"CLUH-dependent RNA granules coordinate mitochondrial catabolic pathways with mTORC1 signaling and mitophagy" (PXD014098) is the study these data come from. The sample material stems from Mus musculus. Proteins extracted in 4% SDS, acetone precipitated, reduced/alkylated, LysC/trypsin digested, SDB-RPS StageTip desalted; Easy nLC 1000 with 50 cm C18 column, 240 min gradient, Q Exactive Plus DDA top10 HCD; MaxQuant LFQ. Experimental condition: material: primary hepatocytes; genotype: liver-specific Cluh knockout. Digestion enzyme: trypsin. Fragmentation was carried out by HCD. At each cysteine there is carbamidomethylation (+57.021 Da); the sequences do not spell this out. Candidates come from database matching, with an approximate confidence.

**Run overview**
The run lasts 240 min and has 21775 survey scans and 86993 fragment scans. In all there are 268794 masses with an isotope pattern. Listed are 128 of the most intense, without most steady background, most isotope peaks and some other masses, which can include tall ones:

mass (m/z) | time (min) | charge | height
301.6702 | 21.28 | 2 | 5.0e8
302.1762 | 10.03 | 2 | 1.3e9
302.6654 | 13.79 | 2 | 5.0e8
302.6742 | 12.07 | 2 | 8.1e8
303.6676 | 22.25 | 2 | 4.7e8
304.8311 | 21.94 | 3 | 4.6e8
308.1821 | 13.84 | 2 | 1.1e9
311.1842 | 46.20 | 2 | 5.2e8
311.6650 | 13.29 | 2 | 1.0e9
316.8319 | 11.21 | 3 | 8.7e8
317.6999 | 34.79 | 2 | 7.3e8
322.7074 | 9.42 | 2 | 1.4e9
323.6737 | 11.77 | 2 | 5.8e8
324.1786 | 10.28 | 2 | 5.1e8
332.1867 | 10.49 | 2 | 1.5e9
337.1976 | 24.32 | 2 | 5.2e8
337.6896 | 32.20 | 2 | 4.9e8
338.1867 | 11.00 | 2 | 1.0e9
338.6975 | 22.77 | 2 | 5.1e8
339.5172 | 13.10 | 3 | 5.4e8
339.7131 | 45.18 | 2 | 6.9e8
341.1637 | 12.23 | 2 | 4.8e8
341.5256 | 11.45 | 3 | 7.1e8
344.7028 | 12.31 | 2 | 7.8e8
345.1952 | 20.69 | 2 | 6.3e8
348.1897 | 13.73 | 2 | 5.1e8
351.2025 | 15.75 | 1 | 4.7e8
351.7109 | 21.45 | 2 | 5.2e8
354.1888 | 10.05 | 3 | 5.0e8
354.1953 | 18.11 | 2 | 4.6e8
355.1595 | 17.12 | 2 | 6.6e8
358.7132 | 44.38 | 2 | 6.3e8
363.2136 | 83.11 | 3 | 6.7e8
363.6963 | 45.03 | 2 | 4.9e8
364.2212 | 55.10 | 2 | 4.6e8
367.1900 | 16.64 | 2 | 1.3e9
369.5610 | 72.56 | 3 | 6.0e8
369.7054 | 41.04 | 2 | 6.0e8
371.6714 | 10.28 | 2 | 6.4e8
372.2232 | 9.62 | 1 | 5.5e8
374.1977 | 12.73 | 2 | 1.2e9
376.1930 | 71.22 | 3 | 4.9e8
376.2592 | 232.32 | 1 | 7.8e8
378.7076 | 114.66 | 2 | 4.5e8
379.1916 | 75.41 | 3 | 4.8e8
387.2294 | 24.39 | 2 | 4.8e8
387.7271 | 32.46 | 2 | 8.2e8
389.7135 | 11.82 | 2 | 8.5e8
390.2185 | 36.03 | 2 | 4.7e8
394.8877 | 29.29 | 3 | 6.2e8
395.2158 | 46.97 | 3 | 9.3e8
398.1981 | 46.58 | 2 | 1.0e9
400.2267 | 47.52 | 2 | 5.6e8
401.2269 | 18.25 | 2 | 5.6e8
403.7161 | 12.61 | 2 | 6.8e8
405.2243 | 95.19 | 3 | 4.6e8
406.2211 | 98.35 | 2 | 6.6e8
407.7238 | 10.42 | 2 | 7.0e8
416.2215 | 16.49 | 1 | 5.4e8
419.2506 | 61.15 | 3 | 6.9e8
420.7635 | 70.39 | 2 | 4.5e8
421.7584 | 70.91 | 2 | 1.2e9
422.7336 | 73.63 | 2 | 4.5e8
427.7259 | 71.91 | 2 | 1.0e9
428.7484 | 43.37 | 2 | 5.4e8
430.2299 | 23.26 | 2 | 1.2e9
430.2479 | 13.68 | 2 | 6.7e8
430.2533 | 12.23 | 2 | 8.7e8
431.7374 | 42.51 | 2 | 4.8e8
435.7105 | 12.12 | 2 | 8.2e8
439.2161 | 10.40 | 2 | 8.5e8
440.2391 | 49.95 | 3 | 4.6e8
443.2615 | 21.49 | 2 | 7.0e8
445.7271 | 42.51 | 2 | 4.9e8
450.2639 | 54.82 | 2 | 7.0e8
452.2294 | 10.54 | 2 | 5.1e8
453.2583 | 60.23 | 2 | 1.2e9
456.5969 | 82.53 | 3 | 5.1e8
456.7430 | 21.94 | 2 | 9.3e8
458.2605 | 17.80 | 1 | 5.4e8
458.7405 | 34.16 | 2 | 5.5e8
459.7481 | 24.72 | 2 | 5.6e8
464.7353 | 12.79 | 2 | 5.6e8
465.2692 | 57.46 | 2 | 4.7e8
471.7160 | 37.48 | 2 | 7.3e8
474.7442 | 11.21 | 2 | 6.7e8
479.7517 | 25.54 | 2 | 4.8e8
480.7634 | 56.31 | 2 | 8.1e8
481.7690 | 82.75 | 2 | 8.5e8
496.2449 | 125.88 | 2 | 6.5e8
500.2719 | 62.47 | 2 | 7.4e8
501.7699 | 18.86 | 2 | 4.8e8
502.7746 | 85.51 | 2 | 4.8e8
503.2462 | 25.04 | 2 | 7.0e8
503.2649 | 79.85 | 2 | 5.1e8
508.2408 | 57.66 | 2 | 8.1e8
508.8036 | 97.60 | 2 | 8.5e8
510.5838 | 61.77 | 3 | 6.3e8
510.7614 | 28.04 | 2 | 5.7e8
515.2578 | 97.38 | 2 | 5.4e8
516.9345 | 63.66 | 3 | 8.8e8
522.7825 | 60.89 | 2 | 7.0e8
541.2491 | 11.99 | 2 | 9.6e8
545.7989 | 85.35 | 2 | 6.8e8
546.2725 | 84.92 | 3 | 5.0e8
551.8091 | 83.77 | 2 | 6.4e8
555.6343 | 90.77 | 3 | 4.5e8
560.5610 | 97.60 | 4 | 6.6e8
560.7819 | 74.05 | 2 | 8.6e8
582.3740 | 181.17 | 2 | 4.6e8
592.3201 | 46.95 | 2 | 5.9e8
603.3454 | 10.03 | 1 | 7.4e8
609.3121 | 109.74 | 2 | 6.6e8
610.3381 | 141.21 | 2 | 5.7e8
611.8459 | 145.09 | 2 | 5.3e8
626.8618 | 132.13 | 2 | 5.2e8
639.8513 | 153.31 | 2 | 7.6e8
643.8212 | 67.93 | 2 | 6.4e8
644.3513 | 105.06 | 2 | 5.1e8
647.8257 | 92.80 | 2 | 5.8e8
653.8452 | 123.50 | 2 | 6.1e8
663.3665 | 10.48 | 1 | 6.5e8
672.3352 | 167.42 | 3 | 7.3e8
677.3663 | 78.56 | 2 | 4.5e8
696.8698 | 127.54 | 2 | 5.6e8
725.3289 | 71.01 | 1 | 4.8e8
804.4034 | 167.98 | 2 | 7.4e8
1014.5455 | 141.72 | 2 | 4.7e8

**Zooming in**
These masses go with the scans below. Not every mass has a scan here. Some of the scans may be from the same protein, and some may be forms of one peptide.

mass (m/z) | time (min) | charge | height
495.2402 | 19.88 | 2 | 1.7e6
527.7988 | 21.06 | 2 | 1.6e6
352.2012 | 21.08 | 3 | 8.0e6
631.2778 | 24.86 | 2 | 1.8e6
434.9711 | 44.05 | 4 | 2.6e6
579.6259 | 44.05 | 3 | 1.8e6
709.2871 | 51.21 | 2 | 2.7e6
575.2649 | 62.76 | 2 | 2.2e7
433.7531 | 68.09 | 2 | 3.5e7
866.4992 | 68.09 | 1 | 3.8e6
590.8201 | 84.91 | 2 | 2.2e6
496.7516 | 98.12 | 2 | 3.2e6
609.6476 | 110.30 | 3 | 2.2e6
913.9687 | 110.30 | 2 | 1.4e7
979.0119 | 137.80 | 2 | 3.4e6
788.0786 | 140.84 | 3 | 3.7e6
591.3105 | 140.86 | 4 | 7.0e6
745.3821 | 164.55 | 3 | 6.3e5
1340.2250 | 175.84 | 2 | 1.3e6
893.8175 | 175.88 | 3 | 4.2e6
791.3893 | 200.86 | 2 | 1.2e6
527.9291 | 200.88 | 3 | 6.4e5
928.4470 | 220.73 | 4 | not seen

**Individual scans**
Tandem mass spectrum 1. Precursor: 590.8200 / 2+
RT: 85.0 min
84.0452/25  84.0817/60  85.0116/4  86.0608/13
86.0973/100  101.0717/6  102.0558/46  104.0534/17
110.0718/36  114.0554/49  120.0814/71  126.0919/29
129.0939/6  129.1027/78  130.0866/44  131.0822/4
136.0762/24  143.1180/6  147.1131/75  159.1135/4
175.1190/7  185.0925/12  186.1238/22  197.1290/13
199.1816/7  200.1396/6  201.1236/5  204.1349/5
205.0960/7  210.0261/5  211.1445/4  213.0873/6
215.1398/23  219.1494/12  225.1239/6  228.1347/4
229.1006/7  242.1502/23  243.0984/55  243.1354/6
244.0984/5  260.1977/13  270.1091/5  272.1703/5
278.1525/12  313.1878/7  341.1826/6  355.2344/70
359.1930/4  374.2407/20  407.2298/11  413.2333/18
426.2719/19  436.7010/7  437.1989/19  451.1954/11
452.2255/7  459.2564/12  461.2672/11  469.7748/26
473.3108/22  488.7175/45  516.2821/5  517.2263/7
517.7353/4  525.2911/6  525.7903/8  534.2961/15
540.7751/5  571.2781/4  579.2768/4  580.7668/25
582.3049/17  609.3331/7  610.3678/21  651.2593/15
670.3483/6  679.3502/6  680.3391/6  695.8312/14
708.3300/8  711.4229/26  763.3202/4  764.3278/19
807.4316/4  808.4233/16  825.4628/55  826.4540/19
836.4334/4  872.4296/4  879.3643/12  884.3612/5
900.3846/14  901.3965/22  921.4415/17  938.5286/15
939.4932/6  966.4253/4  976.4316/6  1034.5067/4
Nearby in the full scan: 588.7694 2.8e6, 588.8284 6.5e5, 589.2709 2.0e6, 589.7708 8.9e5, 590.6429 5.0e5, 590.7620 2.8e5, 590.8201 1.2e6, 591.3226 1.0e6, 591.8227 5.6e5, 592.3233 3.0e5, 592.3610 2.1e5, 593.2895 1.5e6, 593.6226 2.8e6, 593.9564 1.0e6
Proposed peptides:
* (ac)-AELNTHVNIK [99%]
From: SPATS2-like protein (Spats2l, Q91WJ7)
Assigned peaks: y1 (147.1131), y2 (260.1977), y3 (374.2407), y4 (473.3108), y5 (610.3678), y6 (711.4229), y7 (825.4628), y7^2+ (413.2333), y8^2+ (469.7748), y9^2+ (534.2961), b1 (114.0554), b2 (243.0984), b5 (571.2781), b6 (708.3300), b8 (921.4415), y1-H2O (129.1027), y1-NH3 (130.0866), y8-NH3^2+ (461.2672), y9-H2O^2+ (525.2911), b8-H2O^2+ (452.2255), a1 (86.0608), a6 (680.3391), prec-NH3^2+ (582.3049), int LN-CO (200.1396), int EL-CO (215.1398), int EL-H2O (225.1239), int LN (228.1347), int EL (243.1354), imm. E-H2O (84.0452), imm. K-NH3 (84.0817), imm. L/I (86.0973), imm. E (102.0558), imm. H (110.0718)

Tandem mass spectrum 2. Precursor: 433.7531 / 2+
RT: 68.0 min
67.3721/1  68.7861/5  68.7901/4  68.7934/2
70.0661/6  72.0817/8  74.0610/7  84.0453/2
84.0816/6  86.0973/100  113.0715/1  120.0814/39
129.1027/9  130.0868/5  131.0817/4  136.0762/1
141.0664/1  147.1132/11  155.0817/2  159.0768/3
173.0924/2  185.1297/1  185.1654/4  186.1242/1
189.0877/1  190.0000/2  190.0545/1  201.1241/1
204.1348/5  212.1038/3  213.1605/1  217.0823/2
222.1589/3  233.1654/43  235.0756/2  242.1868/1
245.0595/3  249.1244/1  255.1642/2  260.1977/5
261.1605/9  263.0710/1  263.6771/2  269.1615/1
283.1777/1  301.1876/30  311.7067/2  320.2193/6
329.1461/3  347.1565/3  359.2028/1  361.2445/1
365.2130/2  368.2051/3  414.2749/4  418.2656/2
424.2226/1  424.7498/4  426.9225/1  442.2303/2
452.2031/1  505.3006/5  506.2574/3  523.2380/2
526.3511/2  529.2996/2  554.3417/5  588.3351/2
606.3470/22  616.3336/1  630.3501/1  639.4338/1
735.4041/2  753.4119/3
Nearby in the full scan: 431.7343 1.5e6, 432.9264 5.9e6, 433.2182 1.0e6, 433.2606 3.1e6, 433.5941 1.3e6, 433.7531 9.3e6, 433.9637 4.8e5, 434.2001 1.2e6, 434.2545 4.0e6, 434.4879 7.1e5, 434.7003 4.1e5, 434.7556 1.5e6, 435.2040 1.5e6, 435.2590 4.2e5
Proposed peptides:
* LFTSGTIK [99%]
From: 1-acyl-sn-glycerol-3-phosphate acyltransferase beta (Agpat2, Q8K3K7)
Assigned peaks: y1 (147.1132), y2 (260.1977), y3 (361.2445), y4 (418.2656), y5 (505.3006), y6 (606.3470), y7 (753.4119), b2 (261.1605), b5 (506.2574), y1-H2O (129.1027), y1-NH3 (130.0868), y2-H2O (242.1868), y4-NH3^2+ (201.1241), y6-H2O (588.3351), y7-H2O (735.4041), y7-H2O^2+ (368.2051), a2 (233.1654), prec-H2O^2+ (424.7498), int GT-CO (131.0817), int GT-H2O (141.0664), int GT (159.0768), int TS (189.0877), int FT (249.1244), int TSGT (347.1565), imm. T (74.0610), imm. K-NH3 (84.0816), imm. L/I (86.0973), imm. F (120.0814)
Likely interfering peptide: LVRGQLTDIPGK, charge 3, m/z 432.93; its peaks: y2 (204.1348), b2 (213.1605), y3 (301.1876), y4 (414.2749), y5 (529.2996), b5 (554.3417), y6 (630.3501)

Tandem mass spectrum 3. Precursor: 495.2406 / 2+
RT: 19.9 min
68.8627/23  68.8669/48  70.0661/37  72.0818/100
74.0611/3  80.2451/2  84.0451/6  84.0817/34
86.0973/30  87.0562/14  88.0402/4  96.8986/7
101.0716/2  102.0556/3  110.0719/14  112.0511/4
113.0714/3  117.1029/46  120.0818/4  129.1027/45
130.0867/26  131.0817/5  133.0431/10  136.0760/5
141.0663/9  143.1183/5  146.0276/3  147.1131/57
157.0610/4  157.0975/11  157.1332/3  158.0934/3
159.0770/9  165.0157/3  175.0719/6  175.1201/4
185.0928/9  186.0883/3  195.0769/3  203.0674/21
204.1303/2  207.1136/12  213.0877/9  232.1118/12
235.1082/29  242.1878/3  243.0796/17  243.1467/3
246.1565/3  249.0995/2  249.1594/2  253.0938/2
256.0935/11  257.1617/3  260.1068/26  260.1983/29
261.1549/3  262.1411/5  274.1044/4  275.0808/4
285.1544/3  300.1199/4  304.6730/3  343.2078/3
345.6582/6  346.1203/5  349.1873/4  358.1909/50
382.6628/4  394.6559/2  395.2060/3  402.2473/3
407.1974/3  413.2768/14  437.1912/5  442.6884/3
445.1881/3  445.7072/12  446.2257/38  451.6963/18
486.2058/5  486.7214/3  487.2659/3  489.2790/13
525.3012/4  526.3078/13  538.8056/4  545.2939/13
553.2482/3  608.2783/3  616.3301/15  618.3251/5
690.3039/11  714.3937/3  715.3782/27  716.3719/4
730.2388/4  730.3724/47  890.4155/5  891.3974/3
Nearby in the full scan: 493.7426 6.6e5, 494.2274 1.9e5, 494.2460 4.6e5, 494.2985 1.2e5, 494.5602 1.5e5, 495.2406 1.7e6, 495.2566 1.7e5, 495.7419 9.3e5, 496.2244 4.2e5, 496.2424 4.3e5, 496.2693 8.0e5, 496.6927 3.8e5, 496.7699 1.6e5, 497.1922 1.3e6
Proposed peptides:
* VCNAVSPDK [99%]
From: Bifunctional methylenetetrahydrofolate dehydrogenase/cyclohydrolase, mitochondrial (Mthfd2, P18155)
Assigned peaks: y1 (147.1131), y2 (262.1411), y4 (446.2257), y5 (545.2939), y6 (616.3301), y7 (730.3724), y8^2+ (445.7072), b2 (260.1068), b4 (445.1881), y1-H2O (129.1027), y1-NH3 (130.0867), y8-NH3^2+ (437.1912), a2 (232.1118), int NAV (285.1544), int SPD (300.1199), int CNA (346.1203), imm. P (70.0661), imm. V (72.0818), imm. K-NH3 (84.0817), imm. N (87.0562), imm. D (88.0402), imm. C(cam) (133.0431)

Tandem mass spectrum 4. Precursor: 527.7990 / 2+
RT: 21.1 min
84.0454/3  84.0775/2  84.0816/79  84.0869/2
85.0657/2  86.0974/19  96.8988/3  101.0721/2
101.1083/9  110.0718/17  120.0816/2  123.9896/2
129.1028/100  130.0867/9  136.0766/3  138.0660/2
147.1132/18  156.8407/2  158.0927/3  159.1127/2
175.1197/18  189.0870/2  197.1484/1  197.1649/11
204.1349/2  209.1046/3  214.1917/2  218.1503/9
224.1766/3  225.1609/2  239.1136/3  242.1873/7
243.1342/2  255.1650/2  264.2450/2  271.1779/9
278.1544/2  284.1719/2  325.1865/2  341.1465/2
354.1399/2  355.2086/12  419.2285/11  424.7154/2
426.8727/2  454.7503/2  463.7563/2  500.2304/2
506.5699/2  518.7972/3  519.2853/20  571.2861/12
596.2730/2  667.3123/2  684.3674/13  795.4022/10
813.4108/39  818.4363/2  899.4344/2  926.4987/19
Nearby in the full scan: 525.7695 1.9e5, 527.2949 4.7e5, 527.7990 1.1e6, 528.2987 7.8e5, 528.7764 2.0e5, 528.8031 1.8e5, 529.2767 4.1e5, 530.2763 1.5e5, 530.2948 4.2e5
Proposed peptides:
* KIEISQ(deam)HAK [98%]
From: Large ribosomal subunit protein eL43 (Rpl37a, P61514)
Assigned peaks: y1 (147.1132), y2 (218.1503), y3 (355.2086), y5 (571.2861), y6 (684.3674), y7 (813.4108), y8 (926.4987), y8^2+ (463.7563), b2 (242.1873), b7^2+ (419.2285), b8^2+ (454.7503), y1-H2O (129.1028), y1-NH3 (130.0867), y7-H2O (795.4022), b2-H2O (224.1766), b2-NH3 (225.1609), a1 (101.1083), a2 (214.1917), prec-H2O^2+ (518.7972), prec-NH3^2+ (519.2853), int HA (209.1046), int IE (243.1342), int SQ(deam)H (354.1399), imm. E-H2O (84.0454), imm. K-NH3 (84.0816), imm. L/I (86.0974), imm. H (110.0718)

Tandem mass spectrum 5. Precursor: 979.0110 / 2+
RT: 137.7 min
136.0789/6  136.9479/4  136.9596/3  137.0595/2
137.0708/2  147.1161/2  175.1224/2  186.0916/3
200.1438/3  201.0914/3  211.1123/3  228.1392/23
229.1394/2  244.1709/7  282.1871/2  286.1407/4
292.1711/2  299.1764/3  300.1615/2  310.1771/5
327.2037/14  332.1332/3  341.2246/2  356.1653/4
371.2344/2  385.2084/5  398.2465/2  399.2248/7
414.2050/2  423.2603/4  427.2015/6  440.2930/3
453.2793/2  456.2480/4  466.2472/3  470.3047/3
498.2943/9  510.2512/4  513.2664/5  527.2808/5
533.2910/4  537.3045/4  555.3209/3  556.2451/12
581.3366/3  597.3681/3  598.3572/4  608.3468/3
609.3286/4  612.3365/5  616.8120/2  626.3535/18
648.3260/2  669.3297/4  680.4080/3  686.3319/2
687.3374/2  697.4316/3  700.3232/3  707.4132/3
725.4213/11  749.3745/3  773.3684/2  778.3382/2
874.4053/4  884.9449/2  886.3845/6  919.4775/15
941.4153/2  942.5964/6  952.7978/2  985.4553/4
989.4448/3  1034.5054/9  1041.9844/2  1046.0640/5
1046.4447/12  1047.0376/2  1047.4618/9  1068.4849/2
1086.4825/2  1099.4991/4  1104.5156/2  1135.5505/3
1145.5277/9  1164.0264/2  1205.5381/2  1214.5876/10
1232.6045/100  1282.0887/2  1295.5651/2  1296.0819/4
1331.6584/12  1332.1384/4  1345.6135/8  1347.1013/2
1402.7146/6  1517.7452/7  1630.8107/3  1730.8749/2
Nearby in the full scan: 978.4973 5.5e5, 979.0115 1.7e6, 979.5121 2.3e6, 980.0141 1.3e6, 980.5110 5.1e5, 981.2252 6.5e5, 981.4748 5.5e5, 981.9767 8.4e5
Proposed peptides:
* VQVLDAVPTN(deam)GLTDADVTK [99%]
From: 1-acyl-sn-glycerol-3-phosphate acyltransferase beta (Agpat2, Q8K3K7)
Assigned peaks: y5 (533.2910), y6 (648.3260), y7 (749.3745), y9 (919.4775), y10 (1034.5054), y11 (1135.5505), y12 (1232.6045), y12^2+ (616.8120), y13 (1331.6584), y14 (1402.7146), y15 (1517.7452), y16 (1630.8107), b3 (327.2037), b4 (440.2930), b5 (555.3209), b6 (626.3535), b7 (725.4213), y12-H2O (1214.5876), b3-NH3 (310.1771), b4-NH3 (423.2603), b5-H2O (537.3045), b6-H2O (608.3468), b6-NH3 (609.3286), b7-H2O (707.4132), a6 (598.3572), a7 (697.4316), int DAV (286.1407), int VLDA (399.2248), int QVLD (456.2480)

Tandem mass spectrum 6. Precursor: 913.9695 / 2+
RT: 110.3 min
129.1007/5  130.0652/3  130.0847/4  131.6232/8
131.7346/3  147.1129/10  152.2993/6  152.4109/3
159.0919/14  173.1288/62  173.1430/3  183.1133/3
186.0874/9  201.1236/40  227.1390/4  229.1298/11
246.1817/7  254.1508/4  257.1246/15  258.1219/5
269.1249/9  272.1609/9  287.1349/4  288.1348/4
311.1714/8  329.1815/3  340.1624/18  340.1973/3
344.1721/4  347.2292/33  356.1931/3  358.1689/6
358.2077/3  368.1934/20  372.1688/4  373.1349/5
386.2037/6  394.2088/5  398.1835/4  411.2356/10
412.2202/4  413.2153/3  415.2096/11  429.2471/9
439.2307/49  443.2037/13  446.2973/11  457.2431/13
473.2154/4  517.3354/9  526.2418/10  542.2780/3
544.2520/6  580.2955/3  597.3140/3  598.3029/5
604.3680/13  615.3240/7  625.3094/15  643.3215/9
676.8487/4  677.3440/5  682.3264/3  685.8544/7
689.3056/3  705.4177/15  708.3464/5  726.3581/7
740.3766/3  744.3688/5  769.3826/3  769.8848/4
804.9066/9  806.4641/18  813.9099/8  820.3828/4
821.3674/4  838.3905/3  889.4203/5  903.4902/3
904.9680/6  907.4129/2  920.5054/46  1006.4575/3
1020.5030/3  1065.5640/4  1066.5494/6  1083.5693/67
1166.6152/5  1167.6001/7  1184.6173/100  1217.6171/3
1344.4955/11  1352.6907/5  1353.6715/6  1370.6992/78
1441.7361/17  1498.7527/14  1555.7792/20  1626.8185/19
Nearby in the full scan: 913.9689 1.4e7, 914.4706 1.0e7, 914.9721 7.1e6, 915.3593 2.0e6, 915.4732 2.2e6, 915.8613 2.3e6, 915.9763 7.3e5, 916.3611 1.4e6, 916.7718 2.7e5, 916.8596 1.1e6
Proposed peptides:
* TVAGGAWTYNTTSAVTVK [99%]
From: Large ribosomal subunit protein eL43 (Rpl37a, P61514)
Assigned peaks: y1 (147.1129), y2 (246.1817), y3 (347.2292), y4 (446.2973), y5 (517.3354), y6 (604.3680), y7 (705.4177), y8 (806.4641), y9 (920.5054), y10 (1083.5693), y11 (1184.6173), y12 (1370.6992), y12^2+ (685.8544), y13 (1441.7361), y14 (1498.7527), y15 (1555.7792), y16 (1626.8185), y16^2+ (813.9099), b2 (201.1236), b3 (272.1609), b4 (329.1815), b5 (386.2037), b6 (457.2431), b7 (643.3215), b8 (744.3688), y1-H2O (129.1007), y1-NH3 (130.0847), y10-H2O (1065.5640), y10-NH3 (1066.5494), y11-H2O (1166.6152), y11-NH3 (1167.6001), y12-H2O (1352.6907), y12-NH3 (1353.6715), y12-H2O^2+ (676.8487), y12-NH3^2+ (677.3440), y15-H2O^2+ (769.3826), y15-NH3^2+ (769.8848), y16-H2O^2+ (804.9066), b2-H2O (183.1133), b3-H2O (254.1508), b4-H2O (311.1714), b5-H2O (368.1934), b6-H2O (439.2307), b7-H2O (625.3094), b8-H2O (726.3581), b9-H2O (889.4203), a2 (173.1288), a5 (358.2077), a6 (429.2471), a7 (615.3240), prec-H2O^2+ (904.9680), int AGG (186.0874), int AGGA (257.1246), int AW (258.1219), int WT (288.1348), int GGAW (372.1688), imm. W (159.0919)

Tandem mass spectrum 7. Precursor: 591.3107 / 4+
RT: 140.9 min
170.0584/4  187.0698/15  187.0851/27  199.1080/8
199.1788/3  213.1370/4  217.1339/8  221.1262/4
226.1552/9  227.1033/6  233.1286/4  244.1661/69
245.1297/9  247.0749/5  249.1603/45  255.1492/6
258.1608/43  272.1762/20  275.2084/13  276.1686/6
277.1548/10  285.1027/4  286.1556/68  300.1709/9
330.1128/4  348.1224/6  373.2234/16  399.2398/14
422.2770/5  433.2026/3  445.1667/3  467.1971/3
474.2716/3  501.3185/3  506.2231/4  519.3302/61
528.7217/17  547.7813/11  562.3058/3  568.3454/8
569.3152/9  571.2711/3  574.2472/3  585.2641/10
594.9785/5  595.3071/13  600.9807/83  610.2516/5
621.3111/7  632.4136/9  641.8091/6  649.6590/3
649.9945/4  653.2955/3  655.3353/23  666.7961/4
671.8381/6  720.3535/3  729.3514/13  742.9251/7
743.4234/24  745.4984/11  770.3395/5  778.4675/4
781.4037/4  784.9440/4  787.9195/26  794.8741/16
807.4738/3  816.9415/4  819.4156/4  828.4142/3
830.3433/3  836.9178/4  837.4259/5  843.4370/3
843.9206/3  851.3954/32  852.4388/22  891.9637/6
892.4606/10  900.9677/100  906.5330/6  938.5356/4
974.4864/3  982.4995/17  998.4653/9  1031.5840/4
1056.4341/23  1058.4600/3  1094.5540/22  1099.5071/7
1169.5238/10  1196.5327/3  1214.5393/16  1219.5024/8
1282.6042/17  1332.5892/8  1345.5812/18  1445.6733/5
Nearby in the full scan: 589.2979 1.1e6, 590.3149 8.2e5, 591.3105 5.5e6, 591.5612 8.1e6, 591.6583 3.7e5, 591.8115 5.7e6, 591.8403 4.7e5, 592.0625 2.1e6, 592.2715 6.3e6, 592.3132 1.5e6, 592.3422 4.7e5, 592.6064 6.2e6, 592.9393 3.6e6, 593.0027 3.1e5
Proposed peptides:
* VWIYPEGTRNDNGDLLPFKK [99%]
From: 1-acyl-sn-glycerol-3-phosphate acyltransferase beta (Agpat2, Q8K3K7)
Assigned peaks: y2 (275.2084), y3 (422.2770), y4 (519.3302), y5 (632.4136), y6 (745.4984), y9 (1031.5840), y14^2+ (787.9195), y15^2+ (852.4388), y16^2+ (900.9677), y16^3+ (600.9807), y17^2+ (982.4995), y17^3+ (655.3353), b2 (286.1556), b3 (399.2398), b4 (562.3058), b12 (1445.6733), y4-H2O (501.3185), y15-H2O^2+ (843.4370), y15-NH3^2+ (843.9206), y16-H2O^2+ (891.9637), y16-NH3^2+ (892.4606), a2 (258.1608), int EG (187.0698), int PE-CO (199.1080), int PF-CO (217.1339), int PE (227.1033), int PF (245.1297), int IY-CO (249.1603), int WI-CO (272.1762), int FK (276.1686), int IY (277.1548), int WI (300.1709), int PFK (373.2234)

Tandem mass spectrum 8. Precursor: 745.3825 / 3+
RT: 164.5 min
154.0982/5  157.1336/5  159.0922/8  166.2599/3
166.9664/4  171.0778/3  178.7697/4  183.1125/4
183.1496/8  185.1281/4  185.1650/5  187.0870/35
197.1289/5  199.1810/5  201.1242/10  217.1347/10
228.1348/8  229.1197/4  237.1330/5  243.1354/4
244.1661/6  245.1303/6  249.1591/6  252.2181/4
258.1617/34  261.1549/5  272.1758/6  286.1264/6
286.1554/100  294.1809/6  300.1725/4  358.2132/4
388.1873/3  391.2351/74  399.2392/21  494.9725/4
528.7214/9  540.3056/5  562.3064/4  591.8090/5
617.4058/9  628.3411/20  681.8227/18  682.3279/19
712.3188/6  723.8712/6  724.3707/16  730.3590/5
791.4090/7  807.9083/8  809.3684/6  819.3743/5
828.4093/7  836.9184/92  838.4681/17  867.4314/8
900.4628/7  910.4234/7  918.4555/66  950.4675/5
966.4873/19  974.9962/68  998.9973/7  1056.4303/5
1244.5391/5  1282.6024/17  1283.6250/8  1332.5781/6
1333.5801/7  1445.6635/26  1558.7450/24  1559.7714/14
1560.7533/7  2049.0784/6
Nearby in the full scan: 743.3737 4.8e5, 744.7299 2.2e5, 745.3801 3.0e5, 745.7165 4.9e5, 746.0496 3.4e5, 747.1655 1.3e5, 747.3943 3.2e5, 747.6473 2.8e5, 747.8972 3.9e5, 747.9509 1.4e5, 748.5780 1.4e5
Against scan 7, the neutral mass is about 128.09 Da lighter. Recurring here: that scan's b2, b3 and b4. Shifted by that mass, divided by the ion's charge: scan 7's y3 to 294.1809 (y2 here), y4 to 391.2351 (y3 here), y6 to 617.4058 (y5 here), y14^2+ to 723.8712 (y13^2+ here), y16^2+ to 836.9184 (y15^2+ here).
Proposed peptides:
* VWIYPEGTRNDNGDLLPFK [90%]
From: 1-acyl-sn-glycerol-3-phosphate acyltransferase beta (Agpat2, Q8K3K7)
Assigned peaks: y2 (294.1809), y3 (391.2351), y5 (617.4058), y13^2+ (723.8712), y15^2+ (836.9184), y16^2+ (918.4555), y17^2+ (974.9962), b2 (286.1554), b3 (399.2392), b4 (562.3064), b14^2+ (809.3684), y14-NH3 (1558.7450), y15-NH3^2+ (828.4093), y17-NH3^2+ (966.4873), a2 (258.1617), int DL-CO (201.1242), int PF-CO (217.1347), int DL (229.1197), int PF (245.1303), int WI-CO (272.1758), int WI (300.1725), int LPF (358.2132), imm. W (159.0922)

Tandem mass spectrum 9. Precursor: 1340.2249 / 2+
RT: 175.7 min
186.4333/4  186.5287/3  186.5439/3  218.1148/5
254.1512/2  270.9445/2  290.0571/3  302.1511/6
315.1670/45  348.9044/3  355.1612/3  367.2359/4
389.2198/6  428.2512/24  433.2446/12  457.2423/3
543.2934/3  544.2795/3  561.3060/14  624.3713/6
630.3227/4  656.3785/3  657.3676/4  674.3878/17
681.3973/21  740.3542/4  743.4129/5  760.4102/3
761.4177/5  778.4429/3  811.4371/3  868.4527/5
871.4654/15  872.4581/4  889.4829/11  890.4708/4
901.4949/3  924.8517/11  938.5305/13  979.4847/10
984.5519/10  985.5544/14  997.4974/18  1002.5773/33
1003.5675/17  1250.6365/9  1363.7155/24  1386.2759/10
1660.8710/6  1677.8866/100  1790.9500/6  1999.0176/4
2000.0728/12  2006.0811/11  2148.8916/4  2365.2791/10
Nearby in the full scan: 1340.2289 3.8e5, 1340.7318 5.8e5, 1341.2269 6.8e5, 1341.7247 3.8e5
Proposed peptides:
* ATFLQISQIPQENSAIKEPGVLPAQ [90%]
From: 1-acyl-sn-glycerol-3-phosphate acyltransferase beta (Agpat2, Q8K3K7)
Assigned peaks: y2 (218.1148), y3 (315.1670), y4 (428.2512), y7 (681.3973), y9 (938.5305), y16 (1677.8866), y17 (1790.9500), y19 (2006.0811), b4 (433.2446), b5 (561.3060), b6 (674.3878), b7 (761.4177), b8 (889.4829), b9 (1002.5773), b18 (1999.0176), b22 (2365.2791), y16-NH3 (1660.8710), b3-H2O (302.1511), b5-H2O (543.2934), b5-NH3 (544.2795), b6-H2O (656.3785), b6-NH3 (657.3676), b7-H2O (743.4129), b8-H2O (871.4654), b8-NH3 (872.4581), b9-H2O (984.5519), b9-NH3 (985.5544), int PGV (254.1512), int PQE (355.1612), int PGVL (367.2359), int FLQ (389.2198), int QISQ (457.2423)

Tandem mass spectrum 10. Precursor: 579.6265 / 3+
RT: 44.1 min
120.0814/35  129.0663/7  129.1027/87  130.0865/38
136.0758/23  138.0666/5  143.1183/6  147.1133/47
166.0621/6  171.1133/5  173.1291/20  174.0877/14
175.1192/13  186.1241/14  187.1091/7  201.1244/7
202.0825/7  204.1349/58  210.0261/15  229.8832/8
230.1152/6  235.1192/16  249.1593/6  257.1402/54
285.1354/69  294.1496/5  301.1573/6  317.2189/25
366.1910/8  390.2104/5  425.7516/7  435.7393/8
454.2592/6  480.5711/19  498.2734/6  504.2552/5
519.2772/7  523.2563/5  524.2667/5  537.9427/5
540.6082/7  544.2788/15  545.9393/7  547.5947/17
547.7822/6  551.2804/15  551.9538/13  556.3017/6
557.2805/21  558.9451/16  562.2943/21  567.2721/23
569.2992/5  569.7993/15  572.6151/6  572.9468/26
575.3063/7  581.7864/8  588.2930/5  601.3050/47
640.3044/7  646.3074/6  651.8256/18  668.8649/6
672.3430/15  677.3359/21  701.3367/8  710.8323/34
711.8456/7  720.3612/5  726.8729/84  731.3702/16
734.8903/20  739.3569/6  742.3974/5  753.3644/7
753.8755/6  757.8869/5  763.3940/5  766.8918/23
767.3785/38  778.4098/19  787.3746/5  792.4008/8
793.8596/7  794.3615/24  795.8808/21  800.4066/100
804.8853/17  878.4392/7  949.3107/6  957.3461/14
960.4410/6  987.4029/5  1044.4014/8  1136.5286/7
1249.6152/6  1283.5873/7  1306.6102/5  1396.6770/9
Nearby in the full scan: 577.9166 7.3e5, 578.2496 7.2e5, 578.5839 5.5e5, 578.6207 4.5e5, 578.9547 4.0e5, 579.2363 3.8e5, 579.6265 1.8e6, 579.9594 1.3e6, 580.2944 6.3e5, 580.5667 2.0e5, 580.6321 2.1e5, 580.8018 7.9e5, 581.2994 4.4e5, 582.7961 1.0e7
Proposed peptides:
* HFVSERKYDEELGK [99%]
From: SPATS2-like protein (Spats2l, Q91WJ7)
Assigned peaks: y1 (147.1133), y2 (204.1349), y3 (317.2189), y5 (575.3063), y9^2+ (569.2992), y11^2+ (677.3359), y12^2+ (726.8729), y13^2+ (800.4066), b2 (285.1354), b9^2+ (581.7864), b10^2+ (646.3074), b11^2+ (710.8323), b12^2+ (767.3785), b13^2+ (795.8808), y1-H2O (129.1027), y1-NH3 (130.0865), y2-H2O (186.1241), y2-NH3 (187.1091), y10-NH3 (1249.6152), b3-H2O (366.1910), b6-NH3 (739.3569), b13-NH3^2+ (787.3746), a2 (257.1402), int LG-CO (143.1183), int LG (171.1133), imm. F (120.0814), imm. Y (136.0758)

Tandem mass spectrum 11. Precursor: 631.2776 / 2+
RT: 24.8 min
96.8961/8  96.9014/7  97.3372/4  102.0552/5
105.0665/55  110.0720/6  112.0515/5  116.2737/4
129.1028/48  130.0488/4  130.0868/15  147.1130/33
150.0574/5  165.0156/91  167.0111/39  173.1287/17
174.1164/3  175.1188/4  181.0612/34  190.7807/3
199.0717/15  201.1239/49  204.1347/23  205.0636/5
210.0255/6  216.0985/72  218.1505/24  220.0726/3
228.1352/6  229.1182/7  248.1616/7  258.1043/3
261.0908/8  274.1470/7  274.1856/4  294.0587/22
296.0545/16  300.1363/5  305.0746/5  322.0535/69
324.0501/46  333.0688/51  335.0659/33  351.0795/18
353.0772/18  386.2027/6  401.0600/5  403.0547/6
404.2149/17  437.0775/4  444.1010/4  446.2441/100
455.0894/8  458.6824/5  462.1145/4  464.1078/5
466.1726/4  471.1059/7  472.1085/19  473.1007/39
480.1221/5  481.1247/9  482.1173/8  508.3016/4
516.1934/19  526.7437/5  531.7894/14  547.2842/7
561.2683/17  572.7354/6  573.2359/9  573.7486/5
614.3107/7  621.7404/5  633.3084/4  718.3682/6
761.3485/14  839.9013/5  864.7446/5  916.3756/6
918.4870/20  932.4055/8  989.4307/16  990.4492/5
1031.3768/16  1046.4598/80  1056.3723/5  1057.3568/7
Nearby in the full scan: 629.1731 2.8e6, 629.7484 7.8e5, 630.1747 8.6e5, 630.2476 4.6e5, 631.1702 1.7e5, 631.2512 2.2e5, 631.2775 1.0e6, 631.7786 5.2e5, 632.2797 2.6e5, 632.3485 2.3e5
Proposed peptides:
* SQGGGNEADPMAK [99%]
From: SPATS2-like protein (Spats2l, Q91WJ7)
Assigned peaks: y1 (147.1130), y2 (218.1505), y4 (446.2441), y5 (561.2683), y7 (761.3485), y10 (989.4307), y11 (1046.4598), b2 (216.0985), y1-H2O (129.1028), y1-NH3 (130.0868), y2-NH3 (201.1239), b2-NH3 (199.0717), int PMA (300.1363), imm. E (102.0552)

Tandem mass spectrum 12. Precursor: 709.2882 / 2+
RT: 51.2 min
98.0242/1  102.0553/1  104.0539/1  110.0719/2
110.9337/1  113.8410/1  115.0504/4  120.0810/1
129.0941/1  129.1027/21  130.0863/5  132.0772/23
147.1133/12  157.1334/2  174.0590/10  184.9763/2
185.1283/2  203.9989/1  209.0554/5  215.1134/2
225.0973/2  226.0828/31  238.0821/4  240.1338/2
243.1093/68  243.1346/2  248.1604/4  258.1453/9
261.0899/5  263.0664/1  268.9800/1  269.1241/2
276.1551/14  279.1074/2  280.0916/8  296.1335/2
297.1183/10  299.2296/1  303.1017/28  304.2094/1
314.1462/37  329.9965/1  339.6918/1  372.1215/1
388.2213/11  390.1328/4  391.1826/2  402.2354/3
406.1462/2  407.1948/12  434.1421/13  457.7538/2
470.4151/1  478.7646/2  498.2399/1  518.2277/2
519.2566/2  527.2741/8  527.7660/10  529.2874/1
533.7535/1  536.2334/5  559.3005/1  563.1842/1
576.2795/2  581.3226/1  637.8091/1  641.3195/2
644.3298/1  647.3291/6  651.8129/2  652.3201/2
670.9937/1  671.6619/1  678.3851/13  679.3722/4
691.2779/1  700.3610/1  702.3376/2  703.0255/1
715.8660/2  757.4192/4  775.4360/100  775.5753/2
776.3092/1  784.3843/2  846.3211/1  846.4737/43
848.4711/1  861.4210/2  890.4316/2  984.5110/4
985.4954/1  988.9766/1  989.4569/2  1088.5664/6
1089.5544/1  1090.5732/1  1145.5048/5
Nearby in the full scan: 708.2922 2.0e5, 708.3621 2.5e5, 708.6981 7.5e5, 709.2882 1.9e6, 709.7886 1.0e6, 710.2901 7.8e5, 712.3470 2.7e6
Proposed peptides: none found

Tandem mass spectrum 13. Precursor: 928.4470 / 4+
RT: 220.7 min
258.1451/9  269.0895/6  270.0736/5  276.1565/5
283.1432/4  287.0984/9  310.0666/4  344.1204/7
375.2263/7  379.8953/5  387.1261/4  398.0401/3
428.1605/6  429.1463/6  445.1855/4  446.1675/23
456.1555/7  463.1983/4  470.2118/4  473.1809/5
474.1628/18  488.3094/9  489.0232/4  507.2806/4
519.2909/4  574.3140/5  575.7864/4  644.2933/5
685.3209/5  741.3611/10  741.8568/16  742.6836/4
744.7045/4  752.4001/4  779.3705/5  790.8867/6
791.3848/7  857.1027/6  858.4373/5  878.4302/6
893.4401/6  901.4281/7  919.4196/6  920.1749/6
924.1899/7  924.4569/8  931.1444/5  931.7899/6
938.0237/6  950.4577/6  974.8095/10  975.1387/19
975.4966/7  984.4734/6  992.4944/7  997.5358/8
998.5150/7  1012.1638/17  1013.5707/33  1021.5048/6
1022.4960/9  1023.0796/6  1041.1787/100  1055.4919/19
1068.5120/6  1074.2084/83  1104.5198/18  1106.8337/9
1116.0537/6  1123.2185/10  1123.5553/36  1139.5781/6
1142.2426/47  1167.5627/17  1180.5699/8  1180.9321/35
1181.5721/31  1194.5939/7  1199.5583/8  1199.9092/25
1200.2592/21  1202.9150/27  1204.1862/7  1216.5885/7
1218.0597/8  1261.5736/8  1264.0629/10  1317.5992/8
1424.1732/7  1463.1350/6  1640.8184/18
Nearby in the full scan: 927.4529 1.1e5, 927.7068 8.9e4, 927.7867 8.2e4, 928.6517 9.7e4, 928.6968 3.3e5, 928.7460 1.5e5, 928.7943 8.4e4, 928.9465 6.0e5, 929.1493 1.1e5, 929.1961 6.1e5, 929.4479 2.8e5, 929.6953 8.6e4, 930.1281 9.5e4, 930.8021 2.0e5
Proposed peptides:
* NGDGFVSLEEFLGDYRRDPTANEDPEWILVEK [90%]
From: Reticulocalbin-2 (Rcn2, Q8BP92)
Assigned peaks: y2 (276.1565), y3 (375.2263), y4 (488.3094), y8 (1013.5707), y8^2+ (507.2806), y14 (1640.8184), y15^2+ (878.4302), y18^2+ (1116.0537), y25^3+ (1012.1638), y26^3+ (1041.1787), y27^3+ (1074.2084), y28^3+ (1123.2185), y29^3+ (1142.2426), y30^3+ (1180.5699), b3 (287.0984), b4 (344.1204), b9 (919.4196), y2-H2O (258.1451), b3-H2O (269.0895), b3-NH3 (270.0736), b5-H2O (473.1809), b5-NH3 (474.1628), prec-NH3^4+ (924.1899), y28^3+ M+1 (1123.5553)

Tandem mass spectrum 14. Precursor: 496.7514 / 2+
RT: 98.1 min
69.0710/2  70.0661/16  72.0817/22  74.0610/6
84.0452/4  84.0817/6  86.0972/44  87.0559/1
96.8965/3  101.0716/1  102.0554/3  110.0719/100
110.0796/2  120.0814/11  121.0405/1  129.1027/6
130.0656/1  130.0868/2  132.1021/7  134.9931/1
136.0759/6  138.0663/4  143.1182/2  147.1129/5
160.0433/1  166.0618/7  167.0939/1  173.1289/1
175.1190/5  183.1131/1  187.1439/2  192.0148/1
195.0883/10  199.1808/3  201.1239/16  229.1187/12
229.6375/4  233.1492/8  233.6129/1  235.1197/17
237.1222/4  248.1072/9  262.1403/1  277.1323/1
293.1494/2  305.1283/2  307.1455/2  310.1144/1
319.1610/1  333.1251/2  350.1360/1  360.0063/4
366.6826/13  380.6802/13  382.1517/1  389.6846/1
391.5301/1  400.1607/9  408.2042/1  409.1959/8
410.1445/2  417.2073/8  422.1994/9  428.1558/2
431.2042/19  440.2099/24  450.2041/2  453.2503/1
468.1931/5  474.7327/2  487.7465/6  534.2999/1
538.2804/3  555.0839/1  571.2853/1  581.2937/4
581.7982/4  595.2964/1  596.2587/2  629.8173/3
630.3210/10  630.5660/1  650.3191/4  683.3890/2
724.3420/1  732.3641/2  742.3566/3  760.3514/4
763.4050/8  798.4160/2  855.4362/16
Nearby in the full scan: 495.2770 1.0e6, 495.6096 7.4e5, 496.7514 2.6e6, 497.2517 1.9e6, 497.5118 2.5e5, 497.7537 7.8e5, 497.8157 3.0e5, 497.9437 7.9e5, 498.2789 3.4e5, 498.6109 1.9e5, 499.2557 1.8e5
Proposed peptides:
* HGDRFFTI [99%]
From: Arylamine N-acetyltransferase 2 (Nat2, P50295)
Assigned peaks: y1 (132.1021), y2 (233.1492), y5 (683.3890), y6 (798.4160), y7 (855.4362), b2 (195.0883), b3 (310.1144), b4^2+ (233.6129), b5^2+ (307.1455), b6 (760.3514), b6^2+ (380.6802), b7^2+ (431.2042), b5-NH3 (596.2587), b7-H2O^2+ (422.1994), a2 (167.0939), prec-H2O^2+ (487.7465), imm. T (74.0610), imm. L/I (86.0972), imm. H (110.0719), imm. F (120.0814)

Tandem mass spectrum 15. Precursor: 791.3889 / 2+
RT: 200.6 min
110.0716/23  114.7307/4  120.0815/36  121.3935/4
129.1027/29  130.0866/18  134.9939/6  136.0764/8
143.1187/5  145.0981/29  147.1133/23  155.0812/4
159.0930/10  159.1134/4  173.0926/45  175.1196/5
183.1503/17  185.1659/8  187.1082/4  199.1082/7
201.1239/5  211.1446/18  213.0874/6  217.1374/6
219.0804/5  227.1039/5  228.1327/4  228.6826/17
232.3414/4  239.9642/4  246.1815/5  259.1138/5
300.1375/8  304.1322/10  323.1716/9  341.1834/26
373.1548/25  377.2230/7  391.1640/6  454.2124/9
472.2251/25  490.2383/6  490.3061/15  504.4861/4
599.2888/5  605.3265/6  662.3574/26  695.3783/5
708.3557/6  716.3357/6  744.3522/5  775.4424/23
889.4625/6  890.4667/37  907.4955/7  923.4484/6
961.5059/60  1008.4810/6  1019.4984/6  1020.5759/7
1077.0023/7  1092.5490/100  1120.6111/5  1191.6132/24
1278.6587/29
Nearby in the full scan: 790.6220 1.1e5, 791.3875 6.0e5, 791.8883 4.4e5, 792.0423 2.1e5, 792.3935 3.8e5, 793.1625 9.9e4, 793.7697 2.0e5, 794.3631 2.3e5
Proposed peptides:
* TAMSVMADLGDLMVK [99%]
From: 1-acyl-sn-glycerol-3-phosphate acyltransferase beta (Agpat2, Q8K3K7)
Assigned peaks: y1 (147.1133), y2 (246.1815), y3 (377.2230), y4 (490.3061), y5 (605.3265), y6 (662.3574), y7 (775.4424), y8 (890.4667), y9 (961.5059), y10 (1092.5490), y11 (1191.6132), y12 (1278.6587), b2 (173.0926), b3 (304.1322), b4 (391.1640), b5 (490.2383), y1-H2O (129.1027), y1-NH3 (130.0866), b2-H2O (155.0812), b4-H2O (373.1548), b5-H2O (472.2251), a2 (145.0981), int SV-CO (159.1134), int SV (187.1082), int MS (219.0804)

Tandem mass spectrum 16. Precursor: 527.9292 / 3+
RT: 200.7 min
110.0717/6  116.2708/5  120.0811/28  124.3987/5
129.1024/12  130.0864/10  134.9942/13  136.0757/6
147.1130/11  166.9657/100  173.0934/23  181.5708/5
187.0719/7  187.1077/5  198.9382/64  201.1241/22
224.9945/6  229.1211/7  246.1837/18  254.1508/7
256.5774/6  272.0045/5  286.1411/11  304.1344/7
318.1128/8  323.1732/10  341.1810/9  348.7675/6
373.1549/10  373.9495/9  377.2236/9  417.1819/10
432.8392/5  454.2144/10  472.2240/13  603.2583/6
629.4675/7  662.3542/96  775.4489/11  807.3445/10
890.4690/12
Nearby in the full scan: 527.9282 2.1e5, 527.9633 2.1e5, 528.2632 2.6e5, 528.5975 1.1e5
The same neutral mass as scan 15, in a different charge state and at about the same time. Shared peaks include scan 15's b2, b3, y1, y2, y3, y6, y7 and y8.
Proposed peptides:
* TAMSVMADLGDLMVK [99%]
From: 1-acyl-sn-glycerol-3-phosphate acyltransferase beta (Agpat2, Q8K3K7)
Assigned peaks: y1 (147.1130), y2 (246.1837), y3 (377.2236), y6 (662.3542), y7 (775.4489), y8 (890.4690), b2 (173.0934), b3 (304.1344), b8 (807.3445), y1-H2O (129.1024), y1-NH3 (130.0864), y6-NH3^2+ (323.1732), b4-H2O (373.1549), b5-H2O (472.2240), b6-H2O (603.2583), int DLG (286.1411), int MAD (318.1128), int VMAD (417.1819)

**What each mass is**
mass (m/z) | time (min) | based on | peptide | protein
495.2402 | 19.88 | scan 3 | VCNAVSPDK | Mthfd2
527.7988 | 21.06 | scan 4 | KIEISQ(deam)HAK | Rpl37a
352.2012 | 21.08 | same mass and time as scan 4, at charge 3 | KIEISQ(deam)HAK | Rpl37a
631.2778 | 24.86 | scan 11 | SQGGGNEADPMAK | Spats2l
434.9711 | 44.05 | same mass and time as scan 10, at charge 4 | HFVSERKYDEELGK | Spats2l
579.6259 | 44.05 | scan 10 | HFVSERKYDEELGK | Spats2l
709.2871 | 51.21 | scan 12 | not assigned | -
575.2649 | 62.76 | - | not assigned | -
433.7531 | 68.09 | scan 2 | LFTSGTIK | Agpat2
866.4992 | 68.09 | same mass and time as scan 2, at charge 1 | LFTSGTIK | Agpat2
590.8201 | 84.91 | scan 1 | (ac)-AELNTHVNIK | Spats2l
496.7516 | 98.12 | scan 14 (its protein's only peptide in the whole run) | HGDRFFTI | Nat2 (rests on one peptide)
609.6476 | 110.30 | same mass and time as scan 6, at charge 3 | TVAGGAWTYNTTSAVTVK | Rpl37a
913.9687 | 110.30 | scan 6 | TVAGGAWTYNTTSAVTVK | Rpl37a
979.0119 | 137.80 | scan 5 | VQVLDAVPTN(deam)GLTDADVTK | Agpat2
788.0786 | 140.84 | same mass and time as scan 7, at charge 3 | VWIYPEGTRNDNGDLLPFKK | Agpat2
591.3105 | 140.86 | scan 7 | VWIYPEGTRNDNGDLLPFKK | Agpat2
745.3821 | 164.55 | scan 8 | VWIYPEGTRNDNGDLLPFK | Agpat2
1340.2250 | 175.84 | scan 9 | ATFLQISQIPQENSAIKEPGVLPAQ | Agpat2
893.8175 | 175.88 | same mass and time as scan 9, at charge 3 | ATFLQISQIPQENSAIKEPGVLPAQ | Agpat2
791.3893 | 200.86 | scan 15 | TAMSVMADLGDLMVK | Agpat2
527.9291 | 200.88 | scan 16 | TAMSVMADLGDLMVK | Agpat2
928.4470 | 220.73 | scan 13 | NGDGFVSLEEFLGDYRRDPTANEDPEWILVEK | Rcn2

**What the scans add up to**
- Scans 1, 10 and 11: 3 peptides of SPATS2-like protein (Spats2l, Q91WJ7). These scans cover residues 2-11, 320-333 and 452-464 of its 558 residues.
- Scans 2, 5, 7, 8, 9, 15 and 16: 6 peptides of 1-acyl-sn-glycerol-3-phosphate acyltransferase beta (Agpat2, Q8K3K7). These scans cover residues 148-162, 167-186, 217-243 and 254-278 of its 278 residues.
- Scans 4 and 6: 2 peptides of Large ribosomal subunit protein eL43 (Rpl37a, P61514). These scans cover residues 28-36 and 63-80 of its 92 residues.